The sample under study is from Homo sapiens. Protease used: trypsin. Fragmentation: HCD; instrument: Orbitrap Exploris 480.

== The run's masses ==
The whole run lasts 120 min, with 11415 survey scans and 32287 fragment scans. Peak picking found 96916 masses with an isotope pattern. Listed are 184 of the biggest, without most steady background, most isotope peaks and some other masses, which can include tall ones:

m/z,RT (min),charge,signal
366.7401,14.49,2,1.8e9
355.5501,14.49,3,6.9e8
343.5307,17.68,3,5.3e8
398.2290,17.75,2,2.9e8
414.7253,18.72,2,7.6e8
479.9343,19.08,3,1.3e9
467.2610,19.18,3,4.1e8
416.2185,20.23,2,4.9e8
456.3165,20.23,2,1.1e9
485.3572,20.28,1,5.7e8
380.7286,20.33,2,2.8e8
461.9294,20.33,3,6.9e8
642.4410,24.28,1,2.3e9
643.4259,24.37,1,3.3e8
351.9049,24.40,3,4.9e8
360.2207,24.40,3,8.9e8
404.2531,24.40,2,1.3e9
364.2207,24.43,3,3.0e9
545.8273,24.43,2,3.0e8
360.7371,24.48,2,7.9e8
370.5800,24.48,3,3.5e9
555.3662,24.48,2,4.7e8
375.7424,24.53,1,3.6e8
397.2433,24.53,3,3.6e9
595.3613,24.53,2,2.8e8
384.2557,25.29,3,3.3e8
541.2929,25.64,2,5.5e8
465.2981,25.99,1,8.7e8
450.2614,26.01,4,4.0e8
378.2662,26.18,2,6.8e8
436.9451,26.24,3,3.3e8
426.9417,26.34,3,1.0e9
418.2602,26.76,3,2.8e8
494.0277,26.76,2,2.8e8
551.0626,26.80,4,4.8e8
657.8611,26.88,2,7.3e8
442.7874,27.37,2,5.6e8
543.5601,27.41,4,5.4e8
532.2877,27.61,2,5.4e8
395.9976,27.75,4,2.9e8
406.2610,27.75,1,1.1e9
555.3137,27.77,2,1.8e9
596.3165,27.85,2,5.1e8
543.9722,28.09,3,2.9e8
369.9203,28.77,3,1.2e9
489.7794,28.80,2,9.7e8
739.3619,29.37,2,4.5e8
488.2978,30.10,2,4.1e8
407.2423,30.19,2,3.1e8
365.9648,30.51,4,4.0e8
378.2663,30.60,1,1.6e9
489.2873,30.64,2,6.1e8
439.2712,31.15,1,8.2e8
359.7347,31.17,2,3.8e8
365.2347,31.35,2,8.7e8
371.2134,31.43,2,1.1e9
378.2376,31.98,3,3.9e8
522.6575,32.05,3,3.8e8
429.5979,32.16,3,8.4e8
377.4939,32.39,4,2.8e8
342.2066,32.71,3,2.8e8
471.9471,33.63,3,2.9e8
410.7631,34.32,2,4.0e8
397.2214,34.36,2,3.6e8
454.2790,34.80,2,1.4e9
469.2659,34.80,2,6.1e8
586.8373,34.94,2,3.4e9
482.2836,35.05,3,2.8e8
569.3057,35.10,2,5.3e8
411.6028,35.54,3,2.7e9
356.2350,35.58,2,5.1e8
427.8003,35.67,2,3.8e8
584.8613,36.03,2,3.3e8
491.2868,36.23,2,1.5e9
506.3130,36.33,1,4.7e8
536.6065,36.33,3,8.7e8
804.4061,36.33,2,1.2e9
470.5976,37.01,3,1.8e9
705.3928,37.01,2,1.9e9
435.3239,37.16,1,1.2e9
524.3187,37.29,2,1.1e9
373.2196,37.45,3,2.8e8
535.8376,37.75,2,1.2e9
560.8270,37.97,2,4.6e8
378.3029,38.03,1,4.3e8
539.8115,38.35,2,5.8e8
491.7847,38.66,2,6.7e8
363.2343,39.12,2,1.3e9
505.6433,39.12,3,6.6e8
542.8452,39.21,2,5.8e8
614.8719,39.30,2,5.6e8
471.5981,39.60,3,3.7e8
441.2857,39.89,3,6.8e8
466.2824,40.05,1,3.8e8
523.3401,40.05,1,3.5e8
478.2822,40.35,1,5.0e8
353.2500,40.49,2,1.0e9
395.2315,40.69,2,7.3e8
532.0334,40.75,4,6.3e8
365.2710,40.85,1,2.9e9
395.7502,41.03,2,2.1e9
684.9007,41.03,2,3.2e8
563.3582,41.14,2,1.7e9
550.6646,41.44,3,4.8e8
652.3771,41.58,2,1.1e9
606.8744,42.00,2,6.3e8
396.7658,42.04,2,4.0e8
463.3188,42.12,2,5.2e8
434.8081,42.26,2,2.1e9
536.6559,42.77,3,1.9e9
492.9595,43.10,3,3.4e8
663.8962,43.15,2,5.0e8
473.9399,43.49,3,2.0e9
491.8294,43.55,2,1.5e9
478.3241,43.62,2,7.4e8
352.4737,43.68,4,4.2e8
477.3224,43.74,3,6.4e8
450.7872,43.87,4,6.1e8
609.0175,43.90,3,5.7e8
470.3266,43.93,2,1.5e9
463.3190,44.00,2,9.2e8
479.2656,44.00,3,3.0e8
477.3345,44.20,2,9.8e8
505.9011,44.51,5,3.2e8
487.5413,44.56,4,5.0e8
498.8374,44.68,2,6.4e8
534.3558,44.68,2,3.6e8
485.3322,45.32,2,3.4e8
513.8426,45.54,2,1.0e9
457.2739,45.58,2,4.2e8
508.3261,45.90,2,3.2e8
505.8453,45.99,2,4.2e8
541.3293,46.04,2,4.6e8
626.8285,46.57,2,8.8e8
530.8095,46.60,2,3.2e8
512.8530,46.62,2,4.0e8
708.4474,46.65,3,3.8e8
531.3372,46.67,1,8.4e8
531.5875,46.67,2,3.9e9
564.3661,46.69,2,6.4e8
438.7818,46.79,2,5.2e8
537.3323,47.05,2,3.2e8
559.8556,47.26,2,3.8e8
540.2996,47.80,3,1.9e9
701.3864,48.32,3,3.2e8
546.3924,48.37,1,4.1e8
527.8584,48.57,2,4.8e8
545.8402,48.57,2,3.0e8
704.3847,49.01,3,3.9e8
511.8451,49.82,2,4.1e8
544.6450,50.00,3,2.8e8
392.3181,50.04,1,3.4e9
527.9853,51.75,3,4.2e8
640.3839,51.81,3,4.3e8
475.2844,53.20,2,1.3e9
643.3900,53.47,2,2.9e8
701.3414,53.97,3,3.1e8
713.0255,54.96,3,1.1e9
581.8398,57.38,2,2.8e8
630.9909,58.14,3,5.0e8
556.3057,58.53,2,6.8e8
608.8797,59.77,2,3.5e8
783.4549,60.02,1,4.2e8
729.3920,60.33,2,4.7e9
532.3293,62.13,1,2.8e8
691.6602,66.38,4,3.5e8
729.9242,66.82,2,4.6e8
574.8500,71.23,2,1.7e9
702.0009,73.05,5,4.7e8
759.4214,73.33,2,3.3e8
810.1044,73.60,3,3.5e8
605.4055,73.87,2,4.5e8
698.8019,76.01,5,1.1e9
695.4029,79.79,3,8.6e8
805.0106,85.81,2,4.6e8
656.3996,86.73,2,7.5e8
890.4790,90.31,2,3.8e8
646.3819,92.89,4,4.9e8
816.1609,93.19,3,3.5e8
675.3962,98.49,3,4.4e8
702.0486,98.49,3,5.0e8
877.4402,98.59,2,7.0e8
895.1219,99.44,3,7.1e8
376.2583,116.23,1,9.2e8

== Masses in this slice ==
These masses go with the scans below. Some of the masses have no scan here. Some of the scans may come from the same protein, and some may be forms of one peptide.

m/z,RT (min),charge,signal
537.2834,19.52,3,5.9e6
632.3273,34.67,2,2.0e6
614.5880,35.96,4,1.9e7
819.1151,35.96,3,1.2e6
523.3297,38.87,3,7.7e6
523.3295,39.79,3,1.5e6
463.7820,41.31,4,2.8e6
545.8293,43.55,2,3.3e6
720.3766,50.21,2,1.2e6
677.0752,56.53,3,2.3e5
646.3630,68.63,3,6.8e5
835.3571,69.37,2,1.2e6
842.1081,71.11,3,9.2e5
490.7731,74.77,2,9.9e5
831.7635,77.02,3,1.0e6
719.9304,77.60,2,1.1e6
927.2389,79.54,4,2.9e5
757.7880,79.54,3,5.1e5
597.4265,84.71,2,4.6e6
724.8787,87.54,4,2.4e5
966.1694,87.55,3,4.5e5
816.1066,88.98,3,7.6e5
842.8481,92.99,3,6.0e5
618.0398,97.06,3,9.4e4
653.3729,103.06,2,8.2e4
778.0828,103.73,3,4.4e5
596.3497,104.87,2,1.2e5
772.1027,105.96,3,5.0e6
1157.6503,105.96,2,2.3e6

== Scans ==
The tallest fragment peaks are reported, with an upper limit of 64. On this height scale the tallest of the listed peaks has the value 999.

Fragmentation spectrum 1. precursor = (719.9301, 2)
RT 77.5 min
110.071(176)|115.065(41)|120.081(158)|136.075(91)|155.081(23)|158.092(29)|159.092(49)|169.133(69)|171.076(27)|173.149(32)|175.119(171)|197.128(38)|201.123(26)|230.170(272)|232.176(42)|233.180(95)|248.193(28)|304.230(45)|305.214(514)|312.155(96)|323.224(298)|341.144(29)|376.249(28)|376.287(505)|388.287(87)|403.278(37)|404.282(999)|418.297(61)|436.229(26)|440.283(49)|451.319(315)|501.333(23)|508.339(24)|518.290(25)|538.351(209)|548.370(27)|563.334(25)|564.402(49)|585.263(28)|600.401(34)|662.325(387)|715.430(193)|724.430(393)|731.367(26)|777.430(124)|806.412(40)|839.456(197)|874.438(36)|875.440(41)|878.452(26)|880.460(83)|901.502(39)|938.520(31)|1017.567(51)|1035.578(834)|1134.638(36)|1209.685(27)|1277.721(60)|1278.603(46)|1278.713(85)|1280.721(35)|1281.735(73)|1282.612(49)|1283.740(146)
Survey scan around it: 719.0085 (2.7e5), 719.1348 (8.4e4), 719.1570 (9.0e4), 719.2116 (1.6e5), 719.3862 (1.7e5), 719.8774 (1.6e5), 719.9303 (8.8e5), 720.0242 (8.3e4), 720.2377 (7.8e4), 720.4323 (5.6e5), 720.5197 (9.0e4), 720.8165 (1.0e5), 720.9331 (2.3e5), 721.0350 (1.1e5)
Peaks accounted for:
y1 +K[TMTpro]: 451.319
y2 +S: 538.351
y3 +W: 724.430
y4 +D: 839.456
y5 +V: 938.520
y6 +P: 1035.578
y6^2: 518.290
b1 +[TMTpro]-V: 404.282
b2 +P: 501.333
b3 +V: 600.401
b4 +D: 715.430
b5 +W: 901.502
y6-H2O: 1017.567
a1: 376.287
int(PV-CO): 169.133
int(PV): 197.128
int(PVD): 312.155
int(PVDWS): 585.263
immonium W: 159.092
intact tag: 305.214
First choice: [TMTpro]-VPVDWSK[TMTpro] [99%]
Protein: Plastin-3 (PLS3, P13797)

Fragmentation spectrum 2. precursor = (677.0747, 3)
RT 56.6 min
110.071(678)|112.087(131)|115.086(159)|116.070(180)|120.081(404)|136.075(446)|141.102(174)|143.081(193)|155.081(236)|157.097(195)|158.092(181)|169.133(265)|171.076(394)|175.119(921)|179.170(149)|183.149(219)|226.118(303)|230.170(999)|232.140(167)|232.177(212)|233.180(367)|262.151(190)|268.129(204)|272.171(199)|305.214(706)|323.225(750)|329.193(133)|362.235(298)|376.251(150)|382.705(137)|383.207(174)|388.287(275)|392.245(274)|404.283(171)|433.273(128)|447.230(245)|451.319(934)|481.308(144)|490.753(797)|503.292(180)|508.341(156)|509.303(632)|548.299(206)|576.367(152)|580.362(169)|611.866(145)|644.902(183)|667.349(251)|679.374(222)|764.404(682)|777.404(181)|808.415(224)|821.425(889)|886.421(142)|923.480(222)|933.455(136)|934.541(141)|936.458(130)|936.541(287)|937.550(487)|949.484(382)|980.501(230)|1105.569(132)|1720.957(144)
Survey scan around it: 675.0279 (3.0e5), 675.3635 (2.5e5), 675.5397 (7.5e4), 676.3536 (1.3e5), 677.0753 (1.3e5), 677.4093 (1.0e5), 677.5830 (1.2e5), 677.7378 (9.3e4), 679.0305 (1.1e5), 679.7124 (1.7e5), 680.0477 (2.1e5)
Peaks accounted for: no assignments
First choice: unidentified

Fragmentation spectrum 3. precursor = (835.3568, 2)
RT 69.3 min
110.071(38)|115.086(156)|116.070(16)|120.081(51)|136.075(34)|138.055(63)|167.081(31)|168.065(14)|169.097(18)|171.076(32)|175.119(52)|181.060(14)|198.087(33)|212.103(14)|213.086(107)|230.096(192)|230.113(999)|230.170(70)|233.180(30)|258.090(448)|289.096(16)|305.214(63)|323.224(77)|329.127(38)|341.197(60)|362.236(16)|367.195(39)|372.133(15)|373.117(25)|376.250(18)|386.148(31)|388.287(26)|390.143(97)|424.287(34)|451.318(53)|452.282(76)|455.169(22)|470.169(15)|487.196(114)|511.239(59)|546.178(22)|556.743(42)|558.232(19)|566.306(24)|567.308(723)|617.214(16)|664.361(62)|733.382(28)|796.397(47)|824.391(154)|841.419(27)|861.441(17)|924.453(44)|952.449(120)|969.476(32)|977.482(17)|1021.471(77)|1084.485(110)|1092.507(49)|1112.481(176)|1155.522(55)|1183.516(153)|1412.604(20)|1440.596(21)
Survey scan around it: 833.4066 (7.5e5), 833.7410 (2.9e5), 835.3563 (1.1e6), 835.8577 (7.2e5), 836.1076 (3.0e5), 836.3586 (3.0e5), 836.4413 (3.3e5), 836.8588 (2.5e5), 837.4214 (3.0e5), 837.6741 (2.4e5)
Peaks accounted for:
y2 +PN: 230.113
y3 +C[Carbamidomethyl]: 390.143
y4 +P: 487.196
y5 +A: 558.232
b1 +[TMTpro]-F: 452.282
b2 +D: 567.308
b3 +P: 664.361
b4 +C[Carbamidomethyl]: 824.391
b5 +Q: 952.449
b6 +C[Carbamidomethyl]: 1112.481
b7 +A: 1183.516
b9 +PC[Carbamidomethyl]: 1440.596
y2-H2O: 212.103
y2-NH3: 213.086
y3-H2O: 372.133
y3-NH3: 373.117
y4-NH3: 470.169
a1: 424.287
a4: 796.397
a5: 924.453
a6: 1084.485
a7: 1155.522
a9: 1412.604
int(AP): 169.097
int(PC[Carbamidomethyl]-CO): 230.096
int(PC[Carbamidomethyl]): 258.090
int(C[Carbamidomethyl]Q): 289.096
int(C[Carbamidomethyl]AP): 329.127
int(PC[Carbamidomethyl]Q): 386.148
int(PC[Carbamidomethyl]QC[Carbamidomethyl]): 546.178
int(PC[Carbamidomethyl]QC[Carbamidomethyl]A): 617.214
immonium F: 120.081
intact tag: 305.214
First choice: [TMTpro]-FDPC[Carbamidomethyl]QC[Carbamidomethyl]APC[Carbamidomethyl]PN [99%]
Protein: Complement component C6 (C6, P13671)

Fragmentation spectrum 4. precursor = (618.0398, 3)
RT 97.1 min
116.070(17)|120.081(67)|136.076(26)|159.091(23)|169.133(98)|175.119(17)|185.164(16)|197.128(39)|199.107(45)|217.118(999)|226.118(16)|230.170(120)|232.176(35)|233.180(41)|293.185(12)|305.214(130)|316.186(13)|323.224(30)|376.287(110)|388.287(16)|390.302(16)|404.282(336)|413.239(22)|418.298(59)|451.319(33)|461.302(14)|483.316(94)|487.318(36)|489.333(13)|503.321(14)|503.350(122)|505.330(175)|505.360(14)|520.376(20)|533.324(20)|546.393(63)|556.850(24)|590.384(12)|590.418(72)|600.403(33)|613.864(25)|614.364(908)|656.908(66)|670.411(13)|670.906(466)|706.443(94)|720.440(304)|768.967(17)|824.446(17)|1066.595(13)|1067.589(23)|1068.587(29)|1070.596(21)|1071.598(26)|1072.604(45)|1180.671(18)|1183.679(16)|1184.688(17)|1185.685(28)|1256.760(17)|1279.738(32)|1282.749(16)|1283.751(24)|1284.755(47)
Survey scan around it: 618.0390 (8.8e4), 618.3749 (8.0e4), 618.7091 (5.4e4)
Peaks accounted for:
y2 +PT: 217.118
y3 +V: 316.186
y4 +P: 413.239
b1 +[TMTpro]-V: 404.282
b2 +E: 533.324
b3^2 +K[TMTpro]: 483.316
b4^2 +F: 556.850
b5^2 +D: 614.364
b6^2 +L: 670.906
b7^2 +V: 720.440
b8^2 +P: 768.967
y2-H2O: 199.107
a1: 376.287
a2: 505.330
int(VP-CO): 169.133
int(VP): 197.128
int(EK[TMTpro]FD): 824.446
immonium F: 120.081
intact tag: 305.214
First choice: [TMTpro]-VEK[TMTpro]FDLVPVPT [99%]
Protein: Gelsolin (GSN, P06396)

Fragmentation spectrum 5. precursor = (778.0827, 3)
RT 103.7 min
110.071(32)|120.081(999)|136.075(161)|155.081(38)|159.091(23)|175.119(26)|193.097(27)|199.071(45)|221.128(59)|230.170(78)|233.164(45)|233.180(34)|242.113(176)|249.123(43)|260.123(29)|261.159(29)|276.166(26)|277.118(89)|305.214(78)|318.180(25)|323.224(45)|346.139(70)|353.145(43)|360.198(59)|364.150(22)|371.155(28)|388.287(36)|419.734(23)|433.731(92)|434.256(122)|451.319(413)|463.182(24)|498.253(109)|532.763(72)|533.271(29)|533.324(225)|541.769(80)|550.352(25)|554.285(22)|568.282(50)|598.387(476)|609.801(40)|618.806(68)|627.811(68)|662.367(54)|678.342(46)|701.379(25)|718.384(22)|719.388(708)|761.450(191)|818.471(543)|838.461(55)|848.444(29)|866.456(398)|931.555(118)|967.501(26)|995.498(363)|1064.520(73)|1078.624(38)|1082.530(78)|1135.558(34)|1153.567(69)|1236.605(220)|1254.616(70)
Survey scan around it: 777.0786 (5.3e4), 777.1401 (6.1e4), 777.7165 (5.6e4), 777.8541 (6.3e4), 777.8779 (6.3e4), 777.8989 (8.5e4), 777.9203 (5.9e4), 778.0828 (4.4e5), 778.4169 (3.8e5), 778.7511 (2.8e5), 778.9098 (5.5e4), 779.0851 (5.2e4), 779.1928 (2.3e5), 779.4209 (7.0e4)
Peaks accounted for:
y1 +K[TMTpro]: 451.319
y2 +F: 598.387
y3 +Y: 761.450
y4 +G: 818.471
y5 +L: 931.555
y6 +F: 1078.624
b1 +[TMTpro]-E: 434.256
b2 +V: 533.324
b3 +Q[Deamidated]: 662.367
b4 +G: 719.388
b5 +F: 866.456
b6 +E: 995.498
b7 +S: 1082.530
b8 +A: 1153.567
b9 +T: 1254.616
b4-H2O: 701.379
b5-H2O: 848.444
b7-H2O: 1064.520
b8-H2O: 1135.558
b9-H2O: 1236.605
a5: 838.461
a6: 967.501
int(TF-CO): 221.128
int(FL-CO): 233.164
int(SAT-H2O): 242.113
int(TF): 249.123
int(SAT): 260.123
int(FL): 261.159
int(FE): 277.118
int(FLG): 318.180
int(FES-H2O): 346.139
int(FES): 364.150
int(Q[Deamidated]GFE): 463.182
immonium F: 120.081
immonium Y: 136.075
intact tag: 305.214
First choice: [TMTpro]-EVQ[Deamidated]GFESATFLGYFK[TMTpro] [99%]
Protein: Gelsolin (GSN, P06396)

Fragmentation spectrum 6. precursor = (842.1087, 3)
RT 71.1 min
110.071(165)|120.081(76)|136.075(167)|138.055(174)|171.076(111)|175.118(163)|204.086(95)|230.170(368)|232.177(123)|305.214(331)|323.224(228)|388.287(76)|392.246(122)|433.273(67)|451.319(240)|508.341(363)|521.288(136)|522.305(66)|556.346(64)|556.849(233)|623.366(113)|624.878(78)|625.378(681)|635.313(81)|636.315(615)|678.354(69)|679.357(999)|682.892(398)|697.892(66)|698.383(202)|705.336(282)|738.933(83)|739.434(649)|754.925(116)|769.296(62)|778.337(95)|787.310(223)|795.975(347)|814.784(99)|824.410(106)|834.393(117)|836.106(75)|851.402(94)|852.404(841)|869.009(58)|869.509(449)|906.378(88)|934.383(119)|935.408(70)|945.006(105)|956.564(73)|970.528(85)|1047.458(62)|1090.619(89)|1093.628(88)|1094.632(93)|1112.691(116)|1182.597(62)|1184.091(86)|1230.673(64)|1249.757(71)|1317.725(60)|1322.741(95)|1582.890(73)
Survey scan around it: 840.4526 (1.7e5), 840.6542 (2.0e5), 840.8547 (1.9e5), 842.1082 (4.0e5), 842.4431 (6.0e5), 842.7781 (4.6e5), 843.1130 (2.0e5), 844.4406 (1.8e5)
Peaks accounted for:
y1 +K[TMTpro]: 451.319
y2 +G: 508.341
y3 +D: 623.366
y5 +GK[TMTpro]: 1112.691
y5^2: 556.849
y6 +H: 1249.757
y6^2: 625.378
y7^2 +D: 682.892
y8^2 +L: 739.434
y9^2 +I: 795.975
y10^2 +F: 869.509
y11^2 +C[Trioxidation]: 945.006
b1 +[TMTpro]-S: 392.246
b2 +E: 521.288
b3 +D: 636.315
b4 +C[Trioxidation]: 787.310
b5 +F: 934.383
b6 +I: 1047.458
b4-H2O: 769.296
a5: 906.378
prec-H2O^3: 836.106
immonium H: 110.071
immonium F: 120.081
intact tag: 305.214
First choice: [TMTpro]-SEDC[Trioxidation]FILDHGK[TMTpro]DGK[TMTpro] [90%]
Protein: Gelsolin (GSN, P06396)

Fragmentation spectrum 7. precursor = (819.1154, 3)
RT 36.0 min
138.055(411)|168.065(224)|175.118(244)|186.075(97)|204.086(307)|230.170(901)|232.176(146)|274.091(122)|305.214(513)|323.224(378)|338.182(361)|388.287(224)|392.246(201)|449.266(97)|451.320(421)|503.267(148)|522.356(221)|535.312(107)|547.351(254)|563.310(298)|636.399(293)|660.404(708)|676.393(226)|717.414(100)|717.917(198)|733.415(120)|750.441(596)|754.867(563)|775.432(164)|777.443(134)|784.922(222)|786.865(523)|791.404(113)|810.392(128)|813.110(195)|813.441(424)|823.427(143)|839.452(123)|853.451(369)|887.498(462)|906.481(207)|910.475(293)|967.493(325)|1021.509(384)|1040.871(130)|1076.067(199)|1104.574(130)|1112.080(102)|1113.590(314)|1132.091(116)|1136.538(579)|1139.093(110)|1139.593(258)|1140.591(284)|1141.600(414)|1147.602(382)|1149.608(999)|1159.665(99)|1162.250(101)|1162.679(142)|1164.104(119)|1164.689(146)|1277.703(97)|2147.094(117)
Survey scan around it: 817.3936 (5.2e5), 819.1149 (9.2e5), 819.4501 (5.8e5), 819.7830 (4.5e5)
Peaks accounted for:
y1 +K[TMTpro]: 451.320
y2 +A: 522.356
y3 +N: 636.399
y4 +N: 750.441
y5 +H: 887.498
y6^2 +K[TMTpro]: 660.404
y7^2 +D: 717.917
y8^2 +D: 775.432
b1 +[TMTpro]-S: 392.246
b2 +G: 449.266
b3 +N: 563.310
b4 +L: 676.393
b5 +T: 777.443
b6 +E: 906.481
b7 +D: 1021.509
b8 +D: 1136.538
b9^2 +K[TMTpro]: 784.922
b10^2 +H: 853.451
b11^2 +N: 910.475
b12^2 +N: 967.493
y4-NH3: 733.415
a3: 535.312
prec-H2O^3: 813.110
prec-NH3^3: 813.441
intact tag: 305.214
First choice: [TMTpro]-SGNLTEDDK[TMTpro]HNNAK[TMTpro] [99%]
Protein: Plastin-3 (PLS3, P13797)

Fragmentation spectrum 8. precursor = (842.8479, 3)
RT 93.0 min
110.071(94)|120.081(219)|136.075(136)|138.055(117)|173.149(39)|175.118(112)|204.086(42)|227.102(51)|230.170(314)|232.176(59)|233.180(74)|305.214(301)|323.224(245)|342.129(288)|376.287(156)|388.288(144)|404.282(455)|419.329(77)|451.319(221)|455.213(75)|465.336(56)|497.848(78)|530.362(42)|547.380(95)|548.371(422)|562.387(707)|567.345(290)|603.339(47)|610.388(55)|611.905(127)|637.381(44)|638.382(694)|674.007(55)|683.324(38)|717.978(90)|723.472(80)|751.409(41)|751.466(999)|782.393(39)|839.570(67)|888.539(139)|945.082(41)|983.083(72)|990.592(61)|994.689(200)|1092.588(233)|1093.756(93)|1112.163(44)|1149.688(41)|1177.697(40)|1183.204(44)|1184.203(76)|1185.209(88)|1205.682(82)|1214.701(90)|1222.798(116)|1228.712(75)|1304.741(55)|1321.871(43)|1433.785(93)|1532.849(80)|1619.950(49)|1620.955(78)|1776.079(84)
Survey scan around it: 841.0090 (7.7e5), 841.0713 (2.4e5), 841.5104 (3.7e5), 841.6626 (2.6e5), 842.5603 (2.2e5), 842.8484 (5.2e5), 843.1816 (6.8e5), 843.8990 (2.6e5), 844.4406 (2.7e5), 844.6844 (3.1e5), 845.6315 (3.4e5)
Peaks accounted for: no assignments
First choice: unknown

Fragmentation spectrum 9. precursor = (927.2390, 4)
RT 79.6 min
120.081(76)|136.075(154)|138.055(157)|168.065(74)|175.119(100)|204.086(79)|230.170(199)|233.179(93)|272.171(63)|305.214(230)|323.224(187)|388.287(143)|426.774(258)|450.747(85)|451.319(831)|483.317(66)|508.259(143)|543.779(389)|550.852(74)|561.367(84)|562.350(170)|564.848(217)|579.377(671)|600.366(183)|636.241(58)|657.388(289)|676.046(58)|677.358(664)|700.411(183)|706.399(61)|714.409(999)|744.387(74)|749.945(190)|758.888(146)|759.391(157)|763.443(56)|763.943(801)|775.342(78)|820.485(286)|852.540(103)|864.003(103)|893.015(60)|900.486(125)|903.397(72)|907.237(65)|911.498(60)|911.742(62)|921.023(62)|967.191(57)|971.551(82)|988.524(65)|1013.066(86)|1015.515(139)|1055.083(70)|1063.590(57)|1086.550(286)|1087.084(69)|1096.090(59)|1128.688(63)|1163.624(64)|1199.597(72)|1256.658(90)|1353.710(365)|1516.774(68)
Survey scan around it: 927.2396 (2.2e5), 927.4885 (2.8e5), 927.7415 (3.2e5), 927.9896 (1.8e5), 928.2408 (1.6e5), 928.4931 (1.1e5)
Peaks accounted for:
y1 +K[TMTpro]: 451.319
y2 +Q: 579.377
b2 +[TMTpro]-K[TMTpro]D: 852.540
b2^2: 426.774
b3^2 +L: 483.317
b4 +Y: 1128.688
b4^2: 564.848
b5^2 +A: 600.366
b6^2 +N: 657.388
b7^2 +N: 714.409
b8^2 +V: 763.943
b13^2: 988.524
y2-H2O: 561.367
y2-NH3: 562.350
b11-H2O^2: 900.486
immonium Y: 136.075
intact tag: 305.214
First choice: [TMTpro]-K[TMTpro]DLYANNVM[Oxidation]SGGTTM[Oxidation]YPGIADRMQK[TMTpro] [70%]; [TMTpro]-K[TMTpro]DLYANNVM[Oxidation]SGGTTMYPGIADRM[Oxidation]QK[TMTpro] [15%]; [TMTpro]-K[TMTpro]DLYANNVMSGGTTM[Oxidation]YPGIADRM[Oxidation]QK[TMTpro] [5%]
The doubt is over which residue is modified.
Protein: Actin, alpha skeletal muscle (ACTA1, P68133)

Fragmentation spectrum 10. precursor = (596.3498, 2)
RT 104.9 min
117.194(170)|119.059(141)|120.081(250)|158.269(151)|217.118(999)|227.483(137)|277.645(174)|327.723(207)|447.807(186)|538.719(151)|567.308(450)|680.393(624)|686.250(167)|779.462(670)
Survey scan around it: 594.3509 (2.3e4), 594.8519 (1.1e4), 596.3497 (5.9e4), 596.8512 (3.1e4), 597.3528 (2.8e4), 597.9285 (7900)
Peaks accounted for:
y2 +PT: 217.118
b2 +[TMTpro]-FD: 567.308
b3 +L: 680.393
b4 +V: 779.462
immonium F: 120.081
First choice: [TMTpro]-FDLVPVPT [98%]
Protein: Gelsolin (GSN, P06396)

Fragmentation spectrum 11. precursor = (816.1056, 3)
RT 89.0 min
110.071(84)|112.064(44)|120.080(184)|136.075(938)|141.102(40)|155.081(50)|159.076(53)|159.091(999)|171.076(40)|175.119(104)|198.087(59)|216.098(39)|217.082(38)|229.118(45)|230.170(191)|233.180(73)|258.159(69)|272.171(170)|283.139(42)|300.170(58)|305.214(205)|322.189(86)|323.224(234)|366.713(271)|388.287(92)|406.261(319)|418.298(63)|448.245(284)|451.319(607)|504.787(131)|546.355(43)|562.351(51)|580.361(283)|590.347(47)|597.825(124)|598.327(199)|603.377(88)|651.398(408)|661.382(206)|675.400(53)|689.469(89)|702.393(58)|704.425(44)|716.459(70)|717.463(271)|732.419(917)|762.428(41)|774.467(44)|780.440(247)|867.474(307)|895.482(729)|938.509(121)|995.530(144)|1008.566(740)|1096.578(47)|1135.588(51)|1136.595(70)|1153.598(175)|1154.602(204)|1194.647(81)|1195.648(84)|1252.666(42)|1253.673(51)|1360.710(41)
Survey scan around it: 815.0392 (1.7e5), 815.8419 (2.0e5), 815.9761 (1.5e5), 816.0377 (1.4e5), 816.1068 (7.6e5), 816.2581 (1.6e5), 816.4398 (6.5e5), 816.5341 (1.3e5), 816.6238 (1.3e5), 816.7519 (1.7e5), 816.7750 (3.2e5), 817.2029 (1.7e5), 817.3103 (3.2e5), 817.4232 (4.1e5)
Peaks accounted for:
y1 +K[TMTpro]: 451.319
y2 +E: 580.361
y3 +A: 651.398
y4 +E: 780.440
y5 +S: 867.474
y6 +A: 938.509
y7 +G: 995.530
y8 +T: 1096.578
y9 +G: 1153.598
y10 +V: 1252.666
b1 +[TMTpro]-T: 406.261
b3 +PS: 590.347
b4 +A: 661.382
b5 +A: 732.419
b6 +Y: 895.482
b7 +L: 1008.566
b8 +W: 1194.647
y4-H2O: 762.428
y9-H2O: 1135.588
a3: 562.351
a5: 704.425
int(SA): 159.076
int(GTG-H2O): 198.087
int(GTG): 216.098
int(SE): 217.082
int(LW): 300.170
immonium Y: 136.075
immonium W: 159.091
intact tag: 305.214
y9-H2O isotope: 1136.595
y9 isotope: 1154.602
b8 isotope: 1195.648
y10 isotope: 1253.673
First choice: [TMTpro]-TPSAAYLWVGTGASEAEK[TMTpro] [99%]
Protein: Gelsolin (GSN, P06396)

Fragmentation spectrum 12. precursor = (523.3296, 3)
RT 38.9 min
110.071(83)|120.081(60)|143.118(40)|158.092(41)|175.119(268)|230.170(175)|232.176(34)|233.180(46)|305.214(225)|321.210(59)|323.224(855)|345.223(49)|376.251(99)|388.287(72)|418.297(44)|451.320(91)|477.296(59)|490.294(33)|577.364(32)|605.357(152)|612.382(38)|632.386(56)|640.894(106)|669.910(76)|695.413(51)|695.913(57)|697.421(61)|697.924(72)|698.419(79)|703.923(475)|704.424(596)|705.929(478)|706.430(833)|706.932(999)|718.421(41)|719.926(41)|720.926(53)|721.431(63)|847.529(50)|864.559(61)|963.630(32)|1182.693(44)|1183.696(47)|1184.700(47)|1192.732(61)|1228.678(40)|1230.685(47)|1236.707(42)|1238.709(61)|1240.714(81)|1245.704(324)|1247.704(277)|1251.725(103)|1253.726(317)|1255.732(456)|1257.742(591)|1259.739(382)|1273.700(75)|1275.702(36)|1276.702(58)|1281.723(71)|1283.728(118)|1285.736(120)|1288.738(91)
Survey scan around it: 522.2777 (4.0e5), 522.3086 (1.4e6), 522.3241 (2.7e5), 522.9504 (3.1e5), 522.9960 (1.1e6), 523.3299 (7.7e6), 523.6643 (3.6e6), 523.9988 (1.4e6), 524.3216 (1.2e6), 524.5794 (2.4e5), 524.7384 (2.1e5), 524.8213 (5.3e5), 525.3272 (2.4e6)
Peaks accounted for:
y1 +R: 175.119
y3 +GI: 345.223
y5 +SK[TMTpro]: 864.559
y6 +V: 963.630
y8 +TQ: 1192.732
b1 +[TMTpro]-A: 376.251
b2 +T: 477.296
b3 +Q: 605.357
b4 +V: 704.424
b6^2 +SK[TMTpro]: 612.382
b7^2 +G: 640.894
y1-NH3: 158.092
y5-NH3: 847.529
b7-NH3^2: 632.386
a3: 577.364
intact tag: 305.214
First choice: [TMTpro]-ATQVSK[TMTpro]GIR [99%]
Protein: Gelsolin (GSN, P06396)

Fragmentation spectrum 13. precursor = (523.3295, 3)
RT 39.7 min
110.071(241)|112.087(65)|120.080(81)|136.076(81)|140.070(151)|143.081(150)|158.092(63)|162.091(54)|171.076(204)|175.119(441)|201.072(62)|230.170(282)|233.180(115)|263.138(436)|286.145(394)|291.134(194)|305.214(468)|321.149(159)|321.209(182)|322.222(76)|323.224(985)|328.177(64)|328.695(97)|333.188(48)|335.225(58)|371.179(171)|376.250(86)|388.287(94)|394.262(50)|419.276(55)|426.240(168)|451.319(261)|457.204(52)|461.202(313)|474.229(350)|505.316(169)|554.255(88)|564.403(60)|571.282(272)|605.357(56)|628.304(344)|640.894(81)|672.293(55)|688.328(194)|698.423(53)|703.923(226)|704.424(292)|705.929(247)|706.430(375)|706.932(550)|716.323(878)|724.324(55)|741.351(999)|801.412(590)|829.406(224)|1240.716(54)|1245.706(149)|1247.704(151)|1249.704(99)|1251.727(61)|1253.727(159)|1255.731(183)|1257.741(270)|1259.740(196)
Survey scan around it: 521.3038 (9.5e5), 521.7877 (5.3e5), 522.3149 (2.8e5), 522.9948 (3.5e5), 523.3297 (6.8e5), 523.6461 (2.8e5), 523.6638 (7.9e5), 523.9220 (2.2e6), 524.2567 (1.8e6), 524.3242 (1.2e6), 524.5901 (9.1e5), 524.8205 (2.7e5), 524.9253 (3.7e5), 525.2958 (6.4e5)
The same precursor as scan 12. Recurring here: that scan's b1, b3, b4, b7^2 and y1.
Peaks accounted for:
y1 +R: 175.119
b1 +[TMTpro]-A: 376.250
b3 +TQ: 605.357
b4 +V: 704.424
b7^2 +SK[TMTpro]G: 640.894
y1-NH3: 158.092
immonium R-NH3: 112.087
intact tag: 305.214
First choice: [TMTpro]-ATQVSK[TMTpro]GIR [90%]
Protein: Gelsolin (GSN, P06396)

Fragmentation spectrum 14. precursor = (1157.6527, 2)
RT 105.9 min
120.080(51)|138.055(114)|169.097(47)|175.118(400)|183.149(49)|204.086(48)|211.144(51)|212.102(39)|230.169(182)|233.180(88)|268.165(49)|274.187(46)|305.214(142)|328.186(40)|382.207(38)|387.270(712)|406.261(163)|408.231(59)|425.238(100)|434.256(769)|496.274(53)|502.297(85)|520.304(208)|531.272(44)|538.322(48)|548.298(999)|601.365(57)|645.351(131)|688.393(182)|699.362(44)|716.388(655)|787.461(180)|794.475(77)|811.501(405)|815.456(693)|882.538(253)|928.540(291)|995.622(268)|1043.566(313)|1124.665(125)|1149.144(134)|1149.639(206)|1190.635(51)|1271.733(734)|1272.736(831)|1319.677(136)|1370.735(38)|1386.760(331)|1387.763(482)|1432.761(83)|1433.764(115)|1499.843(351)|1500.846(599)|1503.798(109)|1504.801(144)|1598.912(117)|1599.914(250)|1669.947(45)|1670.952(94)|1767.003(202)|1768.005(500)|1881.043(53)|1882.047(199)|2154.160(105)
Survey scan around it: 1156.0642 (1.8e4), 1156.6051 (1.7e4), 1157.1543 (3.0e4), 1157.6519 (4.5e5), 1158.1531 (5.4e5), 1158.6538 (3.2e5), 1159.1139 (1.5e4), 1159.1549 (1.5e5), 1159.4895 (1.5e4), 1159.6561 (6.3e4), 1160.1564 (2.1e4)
Peaks accounted for:
y1 +R: 175.118
y2 +V: 274.187
y3 +L: 387.270
y4 +D: 502.297
y5 +V: 601.365
y7 +PI: 811.501
y8 +A: 882.538
y9 +L: 995.622
y10 +E: 1124.665
y11 +F: 1271.733
y12 +D: 1386.760
y13 +I: 1499.843
y14 +V: 1598.912
y15 +A: 1669.947
y16 +P: 1767.003
y17 +N: 1881.043
b1 +[TMTpro]-E: 434.256
b2 +N: 548.298
b3 +P: 645.351
b4 +A: 716.388
b5 +V: 815.456
b6 +I: 928.540
b7 +D: 1043.566
b8 +F: 1190.635
b9 +E: 1319.677
b10 +L: 1432.761
b11 +A: 1503.798
y7-NH3: 794.475
b2-NH3: 531.272
b4-NH3: 699.362
a1: 406.261
a2: 520.304
a4: 688.393
a5: 787.461
prec-NH3^2: 1149.144
int(PA): 169.097
int(PI-CO): 183.149
int(PI): 211.144
int(NP): 212.102
int(PAV): 268.165
int(VID): 328.186
int(NPAV): 382.207
int(PIVD): 425.238
int(PAVID): 496.274
int(PIVDL): 538.322
immonium F: 120.080
intact tag: 305.214
prec-NH3^2 isotope: 1149.639
y11 isotope: 1272.736
y12 isotope: 1387.763
b10 isotope: 1433.764
y13 isotope: 1500.846
b11 isotope: 1504.801
First choice: [TMTpro]-ENPAVIDFELAPIVDLVR [99%]
Protein: Complement component C6 (C6, P13671)

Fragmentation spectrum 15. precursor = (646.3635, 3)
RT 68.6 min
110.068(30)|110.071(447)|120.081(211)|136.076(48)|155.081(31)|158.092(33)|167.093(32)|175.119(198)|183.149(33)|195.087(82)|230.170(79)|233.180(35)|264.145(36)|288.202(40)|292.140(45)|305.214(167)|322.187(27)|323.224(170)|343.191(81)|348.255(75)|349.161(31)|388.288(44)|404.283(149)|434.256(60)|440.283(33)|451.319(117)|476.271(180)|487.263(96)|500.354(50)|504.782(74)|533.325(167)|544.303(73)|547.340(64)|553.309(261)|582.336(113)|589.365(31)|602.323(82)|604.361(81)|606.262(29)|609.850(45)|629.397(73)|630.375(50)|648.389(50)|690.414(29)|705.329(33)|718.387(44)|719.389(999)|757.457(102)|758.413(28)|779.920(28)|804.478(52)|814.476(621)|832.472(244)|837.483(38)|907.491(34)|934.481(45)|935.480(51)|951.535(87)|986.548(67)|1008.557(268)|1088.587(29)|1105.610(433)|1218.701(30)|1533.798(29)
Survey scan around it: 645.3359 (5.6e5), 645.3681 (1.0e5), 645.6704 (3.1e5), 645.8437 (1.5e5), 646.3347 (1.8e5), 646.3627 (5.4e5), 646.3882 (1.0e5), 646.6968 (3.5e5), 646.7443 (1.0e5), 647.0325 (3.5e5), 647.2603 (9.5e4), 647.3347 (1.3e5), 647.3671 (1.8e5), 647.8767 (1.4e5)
Peaks accounted for:
y1 +R: 175.119
y2 +I: 288.202
y4 +VL: 500.354
y5 +E: 629.397
y6 +Q: 757.457
y7 +G: 814.476
y8 +H: 951.535
y8^2: 476.271
y9 +G: 1008.557
y9^2: 504.782
y10 +P: 1105.610
y10^2: 553.309
y11 +I: 1218.701
y11^2: 609.850
y14 +EAD: 1533.798
b1 +[TMTpro]-V: 404.283
b2 +E: 533.325
b3 +A: 604.361
b4 +D: 719.389
b5 +I: 832.472
b7 +PG: 986.548
y1-NH3: 158.092
y10-NH3: 1088.587
y10-H2O^2: 544.303
a5: 804.478
int(PG): 155.081
int(GH-CO): 167.093
int(GH): 195.087
int(PGH): 292.140
int(PGHG): 349.161
int(PGHGQE): 606.262
immonium H: 110.071
intact tag: 305.214
First choice: [TMTpro]-VEADIPGHGQEVLIR [99%]
Protein: Myoglobin (MB, P02144)

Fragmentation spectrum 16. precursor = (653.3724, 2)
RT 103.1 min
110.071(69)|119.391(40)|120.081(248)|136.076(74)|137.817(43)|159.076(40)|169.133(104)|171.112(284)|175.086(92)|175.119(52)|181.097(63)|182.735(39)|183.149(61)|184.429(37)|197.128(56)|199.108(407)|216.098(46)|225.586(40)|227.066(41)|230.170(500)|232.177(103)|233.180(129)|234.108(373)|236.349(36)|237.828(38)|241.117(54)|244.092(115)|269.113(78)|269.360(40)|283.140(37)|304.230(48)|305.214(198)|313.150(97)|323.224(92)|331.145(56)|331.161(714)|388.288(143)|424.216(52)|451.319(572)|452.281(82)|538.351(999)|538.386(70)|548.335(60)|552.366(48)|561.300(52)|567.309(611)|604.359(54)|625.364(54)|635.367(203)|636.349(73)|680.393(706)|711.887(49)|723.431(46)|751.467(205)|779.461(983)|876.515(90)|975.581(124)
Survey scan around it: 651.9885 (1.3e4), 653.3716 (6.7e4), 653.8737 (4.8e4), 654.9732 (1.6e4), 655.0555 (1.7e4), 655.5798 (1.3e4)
Compared with scan 10, this peptide measures about 114.05 Da heavier. The peaks in common include scan 10's b2, b3 and b4. Moved by the same mass: that scan's y2 to 331.161 (y3 here).
Peaks accounted for:
y2 +TN: 234.108
y3 +P: 331.161
b1 +[TMTpro]-F: 452.281
b2 +D: 567.309
b3 +L: 680.393
b4 +V: 779.461
b5 +P: 876.515
b6 +V: 975.581
y2-H2O: 216.098
y3-H2O: 313.150
a4: 751.467
int(VP-CO): 169.133
int(PT-CO): 171.112
int(PT-H2O): 181.097
int(VP): 197.128
int(PT): 199.108
immonium F: 120.081
intact tag: 305.214
First choice: [TMTpro]-FDLVPVPTN [99%]
Protein: Gelsolin (GSN, P06396)

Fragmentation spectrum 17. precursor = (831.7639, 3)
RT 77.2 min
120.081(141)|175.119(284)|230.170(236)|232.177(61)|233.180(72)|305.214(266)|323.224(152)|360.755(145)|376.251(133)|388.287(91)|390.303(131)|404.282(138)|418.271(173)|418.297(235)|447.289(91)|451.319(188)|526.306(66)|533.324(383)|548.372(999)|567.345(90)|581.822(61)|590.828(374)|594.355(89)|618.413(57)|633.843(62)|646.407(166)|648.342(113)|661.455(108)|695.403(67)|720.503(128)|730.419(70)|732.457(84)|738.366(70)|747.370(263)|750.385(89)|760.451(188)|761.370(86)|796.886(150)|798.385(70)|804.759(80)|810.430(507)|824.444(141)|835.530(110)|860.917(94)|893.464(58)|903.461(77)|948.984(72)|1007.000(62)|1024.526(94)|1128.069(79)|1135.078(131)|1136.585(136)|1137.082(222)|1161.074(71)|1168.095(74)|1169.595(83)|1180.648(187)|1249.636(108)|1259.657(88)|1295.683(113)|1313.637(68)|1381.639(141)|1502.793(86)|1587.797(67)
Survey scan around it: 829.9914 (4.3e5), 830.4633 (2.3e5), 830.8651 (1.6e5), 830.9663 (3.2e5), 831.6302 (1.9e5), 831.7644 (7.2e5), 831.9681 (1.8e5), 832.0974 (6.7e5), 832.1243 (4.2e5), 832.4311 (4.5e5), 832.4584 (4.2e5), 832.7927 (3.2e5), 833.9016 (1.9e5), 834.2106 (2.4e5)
Peaks accounted for:
y1 +R: 175.119
y3 +LK[TMTpro]: 720.503
y3^2: 360.755
y4 +D: 835.530
y4^2: 418.271
y6^2 +TD: 526.306
y7 +E: 1180.648
y7^2: 590.828
y8 +N[Deamidated]: 1295.683
y8^2: 648.342
y10^2 +GF: 750.385
b1 +[TMTpro]-I: 418.297
b2 +D: 533.324
b3 +I: 646.407
b4 +N: 760.451
b9: 1313.637
y7-H2O^2: 581.822
b9-CH4SO: 1249.636
a1: 390.303
a3: 618.413
a4: 732.457
prec-CH4SO^3: 810.430
immonium F: 120.081
intact tag: 305.214
First choice: [TMTpro]-IDINM[Oxidation]SGFN[Deamidated]ETDDLK[TMTpro]R [99%]
Protein: Plastin-3 (PLS3, P13797)

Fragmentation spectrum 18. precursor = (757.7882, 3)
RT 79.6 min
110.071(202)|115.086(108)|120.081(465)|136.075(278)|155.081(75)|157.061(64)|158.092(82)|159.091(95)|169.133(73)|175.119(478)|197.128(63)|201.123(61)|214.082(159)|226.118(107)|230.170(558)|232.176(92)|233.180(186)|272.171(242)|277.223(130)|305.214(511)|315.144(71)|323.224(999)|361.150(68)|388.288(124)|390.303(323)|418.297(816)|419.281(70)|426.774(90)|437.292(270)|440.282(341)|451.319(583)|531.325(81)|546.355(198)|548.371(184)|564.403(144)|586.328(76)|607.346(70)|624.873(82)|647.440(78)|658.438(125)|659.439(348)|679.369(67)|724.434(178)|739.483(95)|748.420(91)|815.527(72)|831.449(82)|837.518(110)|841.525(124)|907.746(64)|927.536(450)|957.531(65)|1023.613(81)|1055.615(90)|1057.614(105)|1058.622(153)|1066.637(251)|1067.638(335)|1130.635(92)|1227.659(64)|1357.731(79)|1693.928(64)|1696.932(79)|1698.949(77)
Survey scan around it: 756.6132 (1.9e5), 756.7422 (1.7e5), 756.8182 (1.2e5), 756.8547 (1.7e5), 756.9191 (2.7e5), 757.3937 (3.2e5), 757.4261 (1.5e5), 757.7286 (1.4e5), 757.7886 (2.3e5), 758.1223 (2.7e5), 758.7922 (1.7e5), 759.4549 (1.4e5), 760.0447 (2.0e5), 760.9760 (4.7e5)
Peaks accounted for:
y1 +K[TMTpro]: 451.319
y2 +L: 564.403
y3 +C[Carbamidomethyl]: 724.434
y4 +I: 837.518
y6 +SV: 1023.613
y11^2: 927.536
b1 +[TMTpro]-I: 418.297
b6^2: 624.873
a1: 390.303
int(PGEK[TMTpro]D): 831.449
intact tag: 305.214
First choice: [TMTpro]-IPGEK[TMTpro]DSVIC[Carbamidomethyl]LK[TMTpro] [99%]
Protein: Complement decay-accelerating factor (CD55, P08174)

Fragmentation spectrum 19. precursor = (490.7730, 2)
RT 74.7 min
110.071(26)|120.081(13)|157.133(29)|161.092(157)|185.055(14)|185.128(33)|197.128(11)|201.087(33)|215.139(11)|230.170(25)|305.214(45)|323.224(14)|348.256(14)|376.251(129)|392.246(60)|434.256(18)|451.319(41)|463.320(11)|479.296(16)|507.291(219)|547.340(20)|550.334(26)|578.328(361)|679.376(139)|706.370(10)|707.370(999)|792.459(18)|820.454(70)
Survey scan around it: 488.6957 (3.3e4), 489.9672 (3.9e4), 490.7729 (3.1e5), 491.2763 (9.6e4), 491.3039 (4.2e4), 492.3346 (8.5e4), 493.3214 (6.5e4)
Peaks accounted for:
y2 +AA: 161.092
b1 +[TMTpro]-A: 376.251
b2 +M: 507.291
b3 +A: 578.328
b4 +E: 707.370
b5 +L: 820.454
a1: 348.256
a2: 479.296
a3: 550.334
a4: 679.376
a5: 792.459
int(LA-CO): 157.133
int(LA): 185.128
int(AE): 201.087
intact tag: 305.214
First choice: [TMTpro]-AMAELAA [95%]
Protein: Gelsolin (GSN, P06396)

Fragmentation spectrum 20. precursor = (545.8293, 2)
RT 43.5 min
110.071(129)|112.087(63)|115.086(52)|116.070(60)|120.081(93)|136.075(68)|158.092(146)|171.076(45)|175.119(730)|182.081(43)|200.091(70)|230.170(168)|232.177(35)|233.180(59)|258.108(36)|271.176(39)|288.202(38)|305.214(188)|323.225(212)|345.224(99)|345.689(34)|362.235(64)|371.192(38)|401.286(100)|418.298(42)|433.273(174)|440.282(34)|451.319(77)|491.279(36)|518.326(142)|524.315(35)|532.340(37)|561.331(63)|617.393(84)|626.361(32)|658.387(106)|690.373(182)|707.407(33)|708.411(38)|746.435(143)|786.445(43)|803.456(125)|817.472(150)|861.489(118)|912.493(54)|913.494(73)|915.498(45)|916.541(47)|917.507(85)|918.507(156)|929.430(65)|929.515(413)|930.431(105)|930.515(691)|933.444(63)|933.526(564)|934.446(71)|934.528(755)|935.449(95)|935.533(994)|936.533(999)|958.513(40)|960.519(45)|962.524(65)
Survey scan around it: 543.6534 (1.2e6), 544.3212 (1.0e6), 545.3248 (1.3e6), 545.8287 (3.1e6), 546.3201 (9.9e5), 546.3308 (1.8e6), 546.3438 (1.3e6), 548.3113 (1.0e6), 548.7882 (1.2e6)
Peaks accounted for:
y1 +R: 175.119
y2 +L: 288.202
y3 +L: 401.286
y5 +QE: 658.387
b1 +[TMTpro]-G: 362.235
b2 +A: 433.273
b3 +Q: 561.331
b4 +E: 690.373
b5 +L: 803.456
b6 +L: 916.541
y1-NH3: 158.092
y2-NH3: 271.176
immonium R-NH3: 112.087
intact tag: 305.214
First choice: [TMTpro]-GAQELLR [95%]
Protein: Gelsolin (GSN, P06396) (or a close relative)

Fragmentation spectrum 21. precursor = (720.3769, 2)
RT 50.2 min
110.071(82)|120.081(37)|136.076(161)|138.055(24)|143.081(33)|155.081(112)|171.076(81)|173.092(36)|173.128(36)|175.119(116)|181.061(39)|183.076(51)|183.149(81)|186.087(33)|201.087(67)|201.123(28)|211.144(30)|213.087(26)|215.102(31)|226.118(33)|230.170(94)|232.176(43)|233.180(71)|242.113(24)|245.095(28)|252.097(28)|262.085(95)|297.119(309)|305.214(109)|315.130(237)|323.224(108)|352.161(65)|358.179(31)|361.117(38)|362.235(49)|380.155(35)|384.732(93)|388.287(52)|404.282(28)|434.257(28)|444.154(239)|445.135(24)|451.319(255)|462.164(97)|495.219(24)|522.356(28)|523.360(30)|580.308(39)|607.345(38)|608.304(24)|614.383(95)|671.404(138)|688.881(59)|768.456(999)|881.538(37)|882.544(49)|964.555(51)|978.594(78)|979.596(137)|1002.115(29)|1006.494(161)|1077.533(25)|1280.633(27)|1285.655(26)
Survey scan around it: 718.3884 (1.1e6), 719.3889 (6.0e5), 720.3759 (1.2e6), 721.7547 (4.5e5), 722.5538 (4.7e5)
Peaks accounted for:
y1 +K[TMTpro]: 451.319
y2 +Y: 614.383
y3 +G: 671.404
y4 +P: 768.456
y5 +L: 881.538
y6 +P: 978.594
b2 +EA: 201.087
b3 +N: 315.130
b4 +M[Oxidation]: 462.164
b2-H2O: 183.076
b3-H2O: 297.119
b4-H2O: 444.154
b4-NH3: 445.135
b5-CH4SO: 495.219
b6-CH4SO: 608.304
a2: 173.092
int(PG): 155.081
int(PL-CO): 183.149
int(AN): 186.087
int(PL): 211.144
int(M[Oxidation]P): 245.095
int(NM[Oxidation]): 262.085
int(M[Oxidation]PL): 358.179
immonium Y: 136.076
intact tag: 305.214
First choice: EANM[Oxidation]PLPGYK[TMTpro] [99%]
Protein: Plastin-3 (PLS3, P13797)

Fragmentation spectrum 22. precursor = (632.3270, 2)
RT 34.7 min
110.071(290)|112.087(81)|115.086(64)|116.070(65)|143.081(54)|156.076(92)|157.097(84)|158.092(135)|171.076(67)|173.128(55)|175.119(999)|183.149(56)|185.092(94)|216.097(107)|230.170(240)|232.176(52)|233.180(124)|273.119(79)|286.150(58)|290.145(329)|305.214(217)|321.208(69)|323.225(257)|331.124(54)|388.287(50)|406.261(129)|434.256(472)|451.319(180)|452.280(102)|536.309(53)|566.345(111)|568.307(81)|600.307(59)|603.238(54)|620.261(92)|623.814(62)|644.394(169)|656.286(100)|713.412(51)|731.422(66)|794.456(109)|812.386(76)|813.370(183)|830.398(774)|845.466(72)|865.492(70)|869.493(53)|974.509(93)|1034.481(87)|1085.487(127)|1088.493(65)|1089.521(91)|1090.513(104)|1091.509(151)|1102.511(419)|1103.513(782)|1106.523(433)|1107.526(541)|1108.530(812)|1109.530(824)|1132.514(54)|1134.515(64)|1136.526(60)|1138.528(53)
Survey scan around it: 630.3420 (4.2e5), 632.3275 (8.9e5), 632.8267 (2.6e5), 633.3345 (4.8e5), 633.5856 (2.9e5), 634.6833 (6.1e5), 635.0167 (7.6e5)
Peaks accounted for:
y1 +R: 175.119
y2 +D: 290.145
y5 +SNE: 620.261
y7 +PL: 830.398
b1 +[TMTpro]-E: 434.256
b3 +PL: 644.394
b4 +S: 731.422
b5 +N: 845.466
b6 +E: 974.509
y1-NH3: 158.092
y2-NH3: 273.119
y5-NH3: 603.238
y7-H2O: 812.386
y7-NH3: 813.370
b4-H2O: 713.412
a1: 406.261
prec-NH3^2: 623.814
int(SNE): 331.124
int(PLSNED): 656.286
immonium R-NH3: 112.087
intact tag: 305.214
First choice: [TMTpro]-EPLSNEDR [99%]
Protein: 14-3-3 protein eta (YWHAH, Q04917)

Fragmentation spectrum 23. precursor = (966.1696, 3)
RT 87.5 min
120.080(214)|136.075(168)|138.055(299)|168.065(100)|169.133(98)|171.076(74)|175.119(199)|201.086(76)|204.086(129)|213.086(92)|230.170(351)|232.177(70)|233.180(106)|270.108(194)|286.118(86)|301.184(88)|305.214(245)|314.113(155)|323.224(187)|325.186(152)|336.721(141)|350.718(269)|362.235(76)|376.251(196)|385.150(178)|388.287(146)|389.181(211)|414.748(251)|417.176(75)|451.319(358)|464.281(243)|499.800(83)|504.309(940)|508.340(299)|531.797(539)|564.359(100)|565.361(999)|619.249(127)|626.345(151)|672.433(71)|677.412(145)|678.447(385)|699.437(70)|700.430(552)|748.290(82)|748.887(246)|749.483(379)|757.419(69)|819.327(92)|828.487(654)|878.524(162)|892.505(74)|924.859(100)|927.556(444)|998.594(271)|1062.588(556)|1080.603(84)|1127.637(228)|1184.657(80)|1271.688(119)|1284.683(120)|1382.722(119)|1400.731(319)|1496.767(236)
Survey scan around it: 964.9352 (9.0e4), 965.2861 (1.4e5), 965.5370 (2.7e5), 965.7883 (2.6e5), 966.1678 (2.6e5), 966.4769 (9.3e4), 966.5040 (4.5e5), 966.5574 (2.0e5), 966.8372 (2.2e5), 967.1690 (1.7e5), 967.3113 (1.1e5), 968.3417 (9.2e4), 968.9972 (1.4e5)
Peaks accounted for:
y1 +K[TMTpro]: 451.319
y2 +G: 508.340
y3 +G: 565.361
y4 +L: 678.447
y5 +A: 749.483
y6 +E: 878.524
y7 +W[Oxidation]: 1080.603
y9 +GF: 1284.683
y11 +PD: 1496.767
y11^2: 748.887
b1 +[TMTpro]-A: 376.251
b2 +Q: 504.309
b4 +PV: 700.430
b5 +Q: 828.487
b6 +V: 927.556
b7 +A: 998.594
b8 +E: 1127.637
b9 +G: 1184.657
b10 +S: 1271.688
b11 +E: 1400.731
y7-H2O: 1062.588
y7-H2O^2: 531.797
b11-H2O: 1382.722
a4: 672.433
int(AE): 201.086
int(PD): 213.086
int(PDG): 270.108
int(QPV): 325.186
int(PDGF): 417.176
int(PDGFW[Oxidation]): 619.249
int(PDGFW[Oxidation]E): 748.290
immonium F: 120.080
intact tag: 305.214
First choice: [TMTpro]-AQPVQVAEGSEPDGFW[Oxidation]EALGGK[TMTpro] [90%]
Protein: Gelsolin (GSN, P06396)

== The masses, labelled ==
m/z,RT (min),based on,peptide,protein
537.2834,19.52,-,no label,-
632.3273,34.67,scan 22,[TMTpro]-EPLSNEDR,YWHAH
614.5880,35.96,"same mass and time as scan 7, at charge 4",[TMTpro]-SGNLTEDDK[TMTpro]HNNAK[TMTpro],PLS3
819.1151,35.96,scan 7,[TMTpro]-SGNLTEDDK[TMTpro]HNNAK[TMTpro],PLS3
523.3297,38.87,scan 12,[TMTpro]-ATQVSK[TMTpro]GIR,GSN
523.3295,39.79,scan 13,[TMTpro]-ATQVSK[TMTpro]GIR,GSN
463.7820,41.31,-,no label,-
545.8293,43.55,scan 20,[TMTpro]-GAQELLR,GSN (or a close relative)
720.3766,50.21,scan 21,EANM[Oxidation]PLPGYK[TMTpro],PLS3
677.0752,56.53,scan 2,no label,-
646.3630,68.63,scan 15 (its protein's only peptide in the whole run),[TMTpro]-VEADIPGHGQEVLIR,MB (rests on one peptide)
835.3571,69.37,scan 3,[TMTpro]-FDPC[Carbamidomethyl]QC[Carbamidomethyl]APC[Carbamidomethyl]PN,C6
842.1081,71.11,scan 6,[TMTpro]-SEDC[Trioxidation]FILDHGK[TMTpro]DGK[TMTpro],GSN
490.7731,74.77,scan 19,[TMTpro]-AMAELAA,GSN
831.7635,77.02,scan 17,[TMTpro]-IDINM[Oxidation]SGFN[Deamidated]ETDDLK[TMTpro]R,PLS3
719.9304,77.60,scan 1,[TMTpro]-VPVDWSK[TMTpro],PLS3
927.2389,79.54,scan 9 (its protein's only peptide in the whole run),[TMTpro]-K[TMTpro]DLYANNVM[Oxidation]SGGTTM[Oxidation]YPGIADRMQK[TMTpro] (site uncertain),ACTA1 (rests on one peptide)
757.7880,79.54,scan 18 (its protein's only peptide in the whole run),[TMTpro]-IPGEK[TMTpro]DSVIC[Carbamidomethyl]LK[TMTpro],CD55 (rests on one peptide)
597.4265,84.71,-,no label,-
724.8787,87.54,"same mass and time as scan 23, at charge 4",[TMTpro]-AQPVQVAEGSEPDGFW[Oxidation]EALGGK[TMTpro],GSN
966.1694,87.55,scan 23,[TMTpro]-AQPVQVAEGSEPDGFW[Oxidation]EALGGK[TMTpro],GSN
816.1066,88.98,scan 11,[TMTpro]-TPSAAYLWVGTGASEAEK[TMTpro],GSN
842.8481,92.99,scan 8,no label,-
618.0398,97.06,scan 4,[TMTpro]-VEK[TMTpro]FDLVPVPT,GSN
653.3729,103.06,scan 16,[TMTpro]-FDLVPVPTN,GSN
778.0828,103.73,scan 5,[TMTpro]-EVQ[Deamidated]GFESATFLGYFK[TMTpro],GSN
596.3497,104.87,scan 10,[TMTpro]-FDLVPVPT,GSN
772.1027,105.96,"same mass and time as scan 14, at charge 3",[TMTpro]-ENPAVIDFELAPIVDLVR,C6
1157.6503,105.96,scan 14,[TMTpro]-ENPAVIDFELAPIVDLVR,C6

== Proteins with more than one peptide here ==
- Scans 1, 7, 17 and 21: 4 peptides of Plastin-3 (PLS3, P13797). These scans cover residues 43-52, 321-336, 438-444 and 574-587 of its 630 residues.
- Scans 3 and 14: 2 peptides of Complement component C6 (C6, P13671). These scans cover residues 478-495 and 518-528 of its 934 residues.
- Scans 4, 5, 6, 10, 11, 12, 13, 16, 19, 20 and 23: 10 peptides of Gelsolin (GSN, P06396). These scans cover residues 73-84, 148-162, 240-248, 328-341, 598-615, 617-623, 627-648 and 776-782 of its 782 residues. 1 of the peptides could also come from a close relative.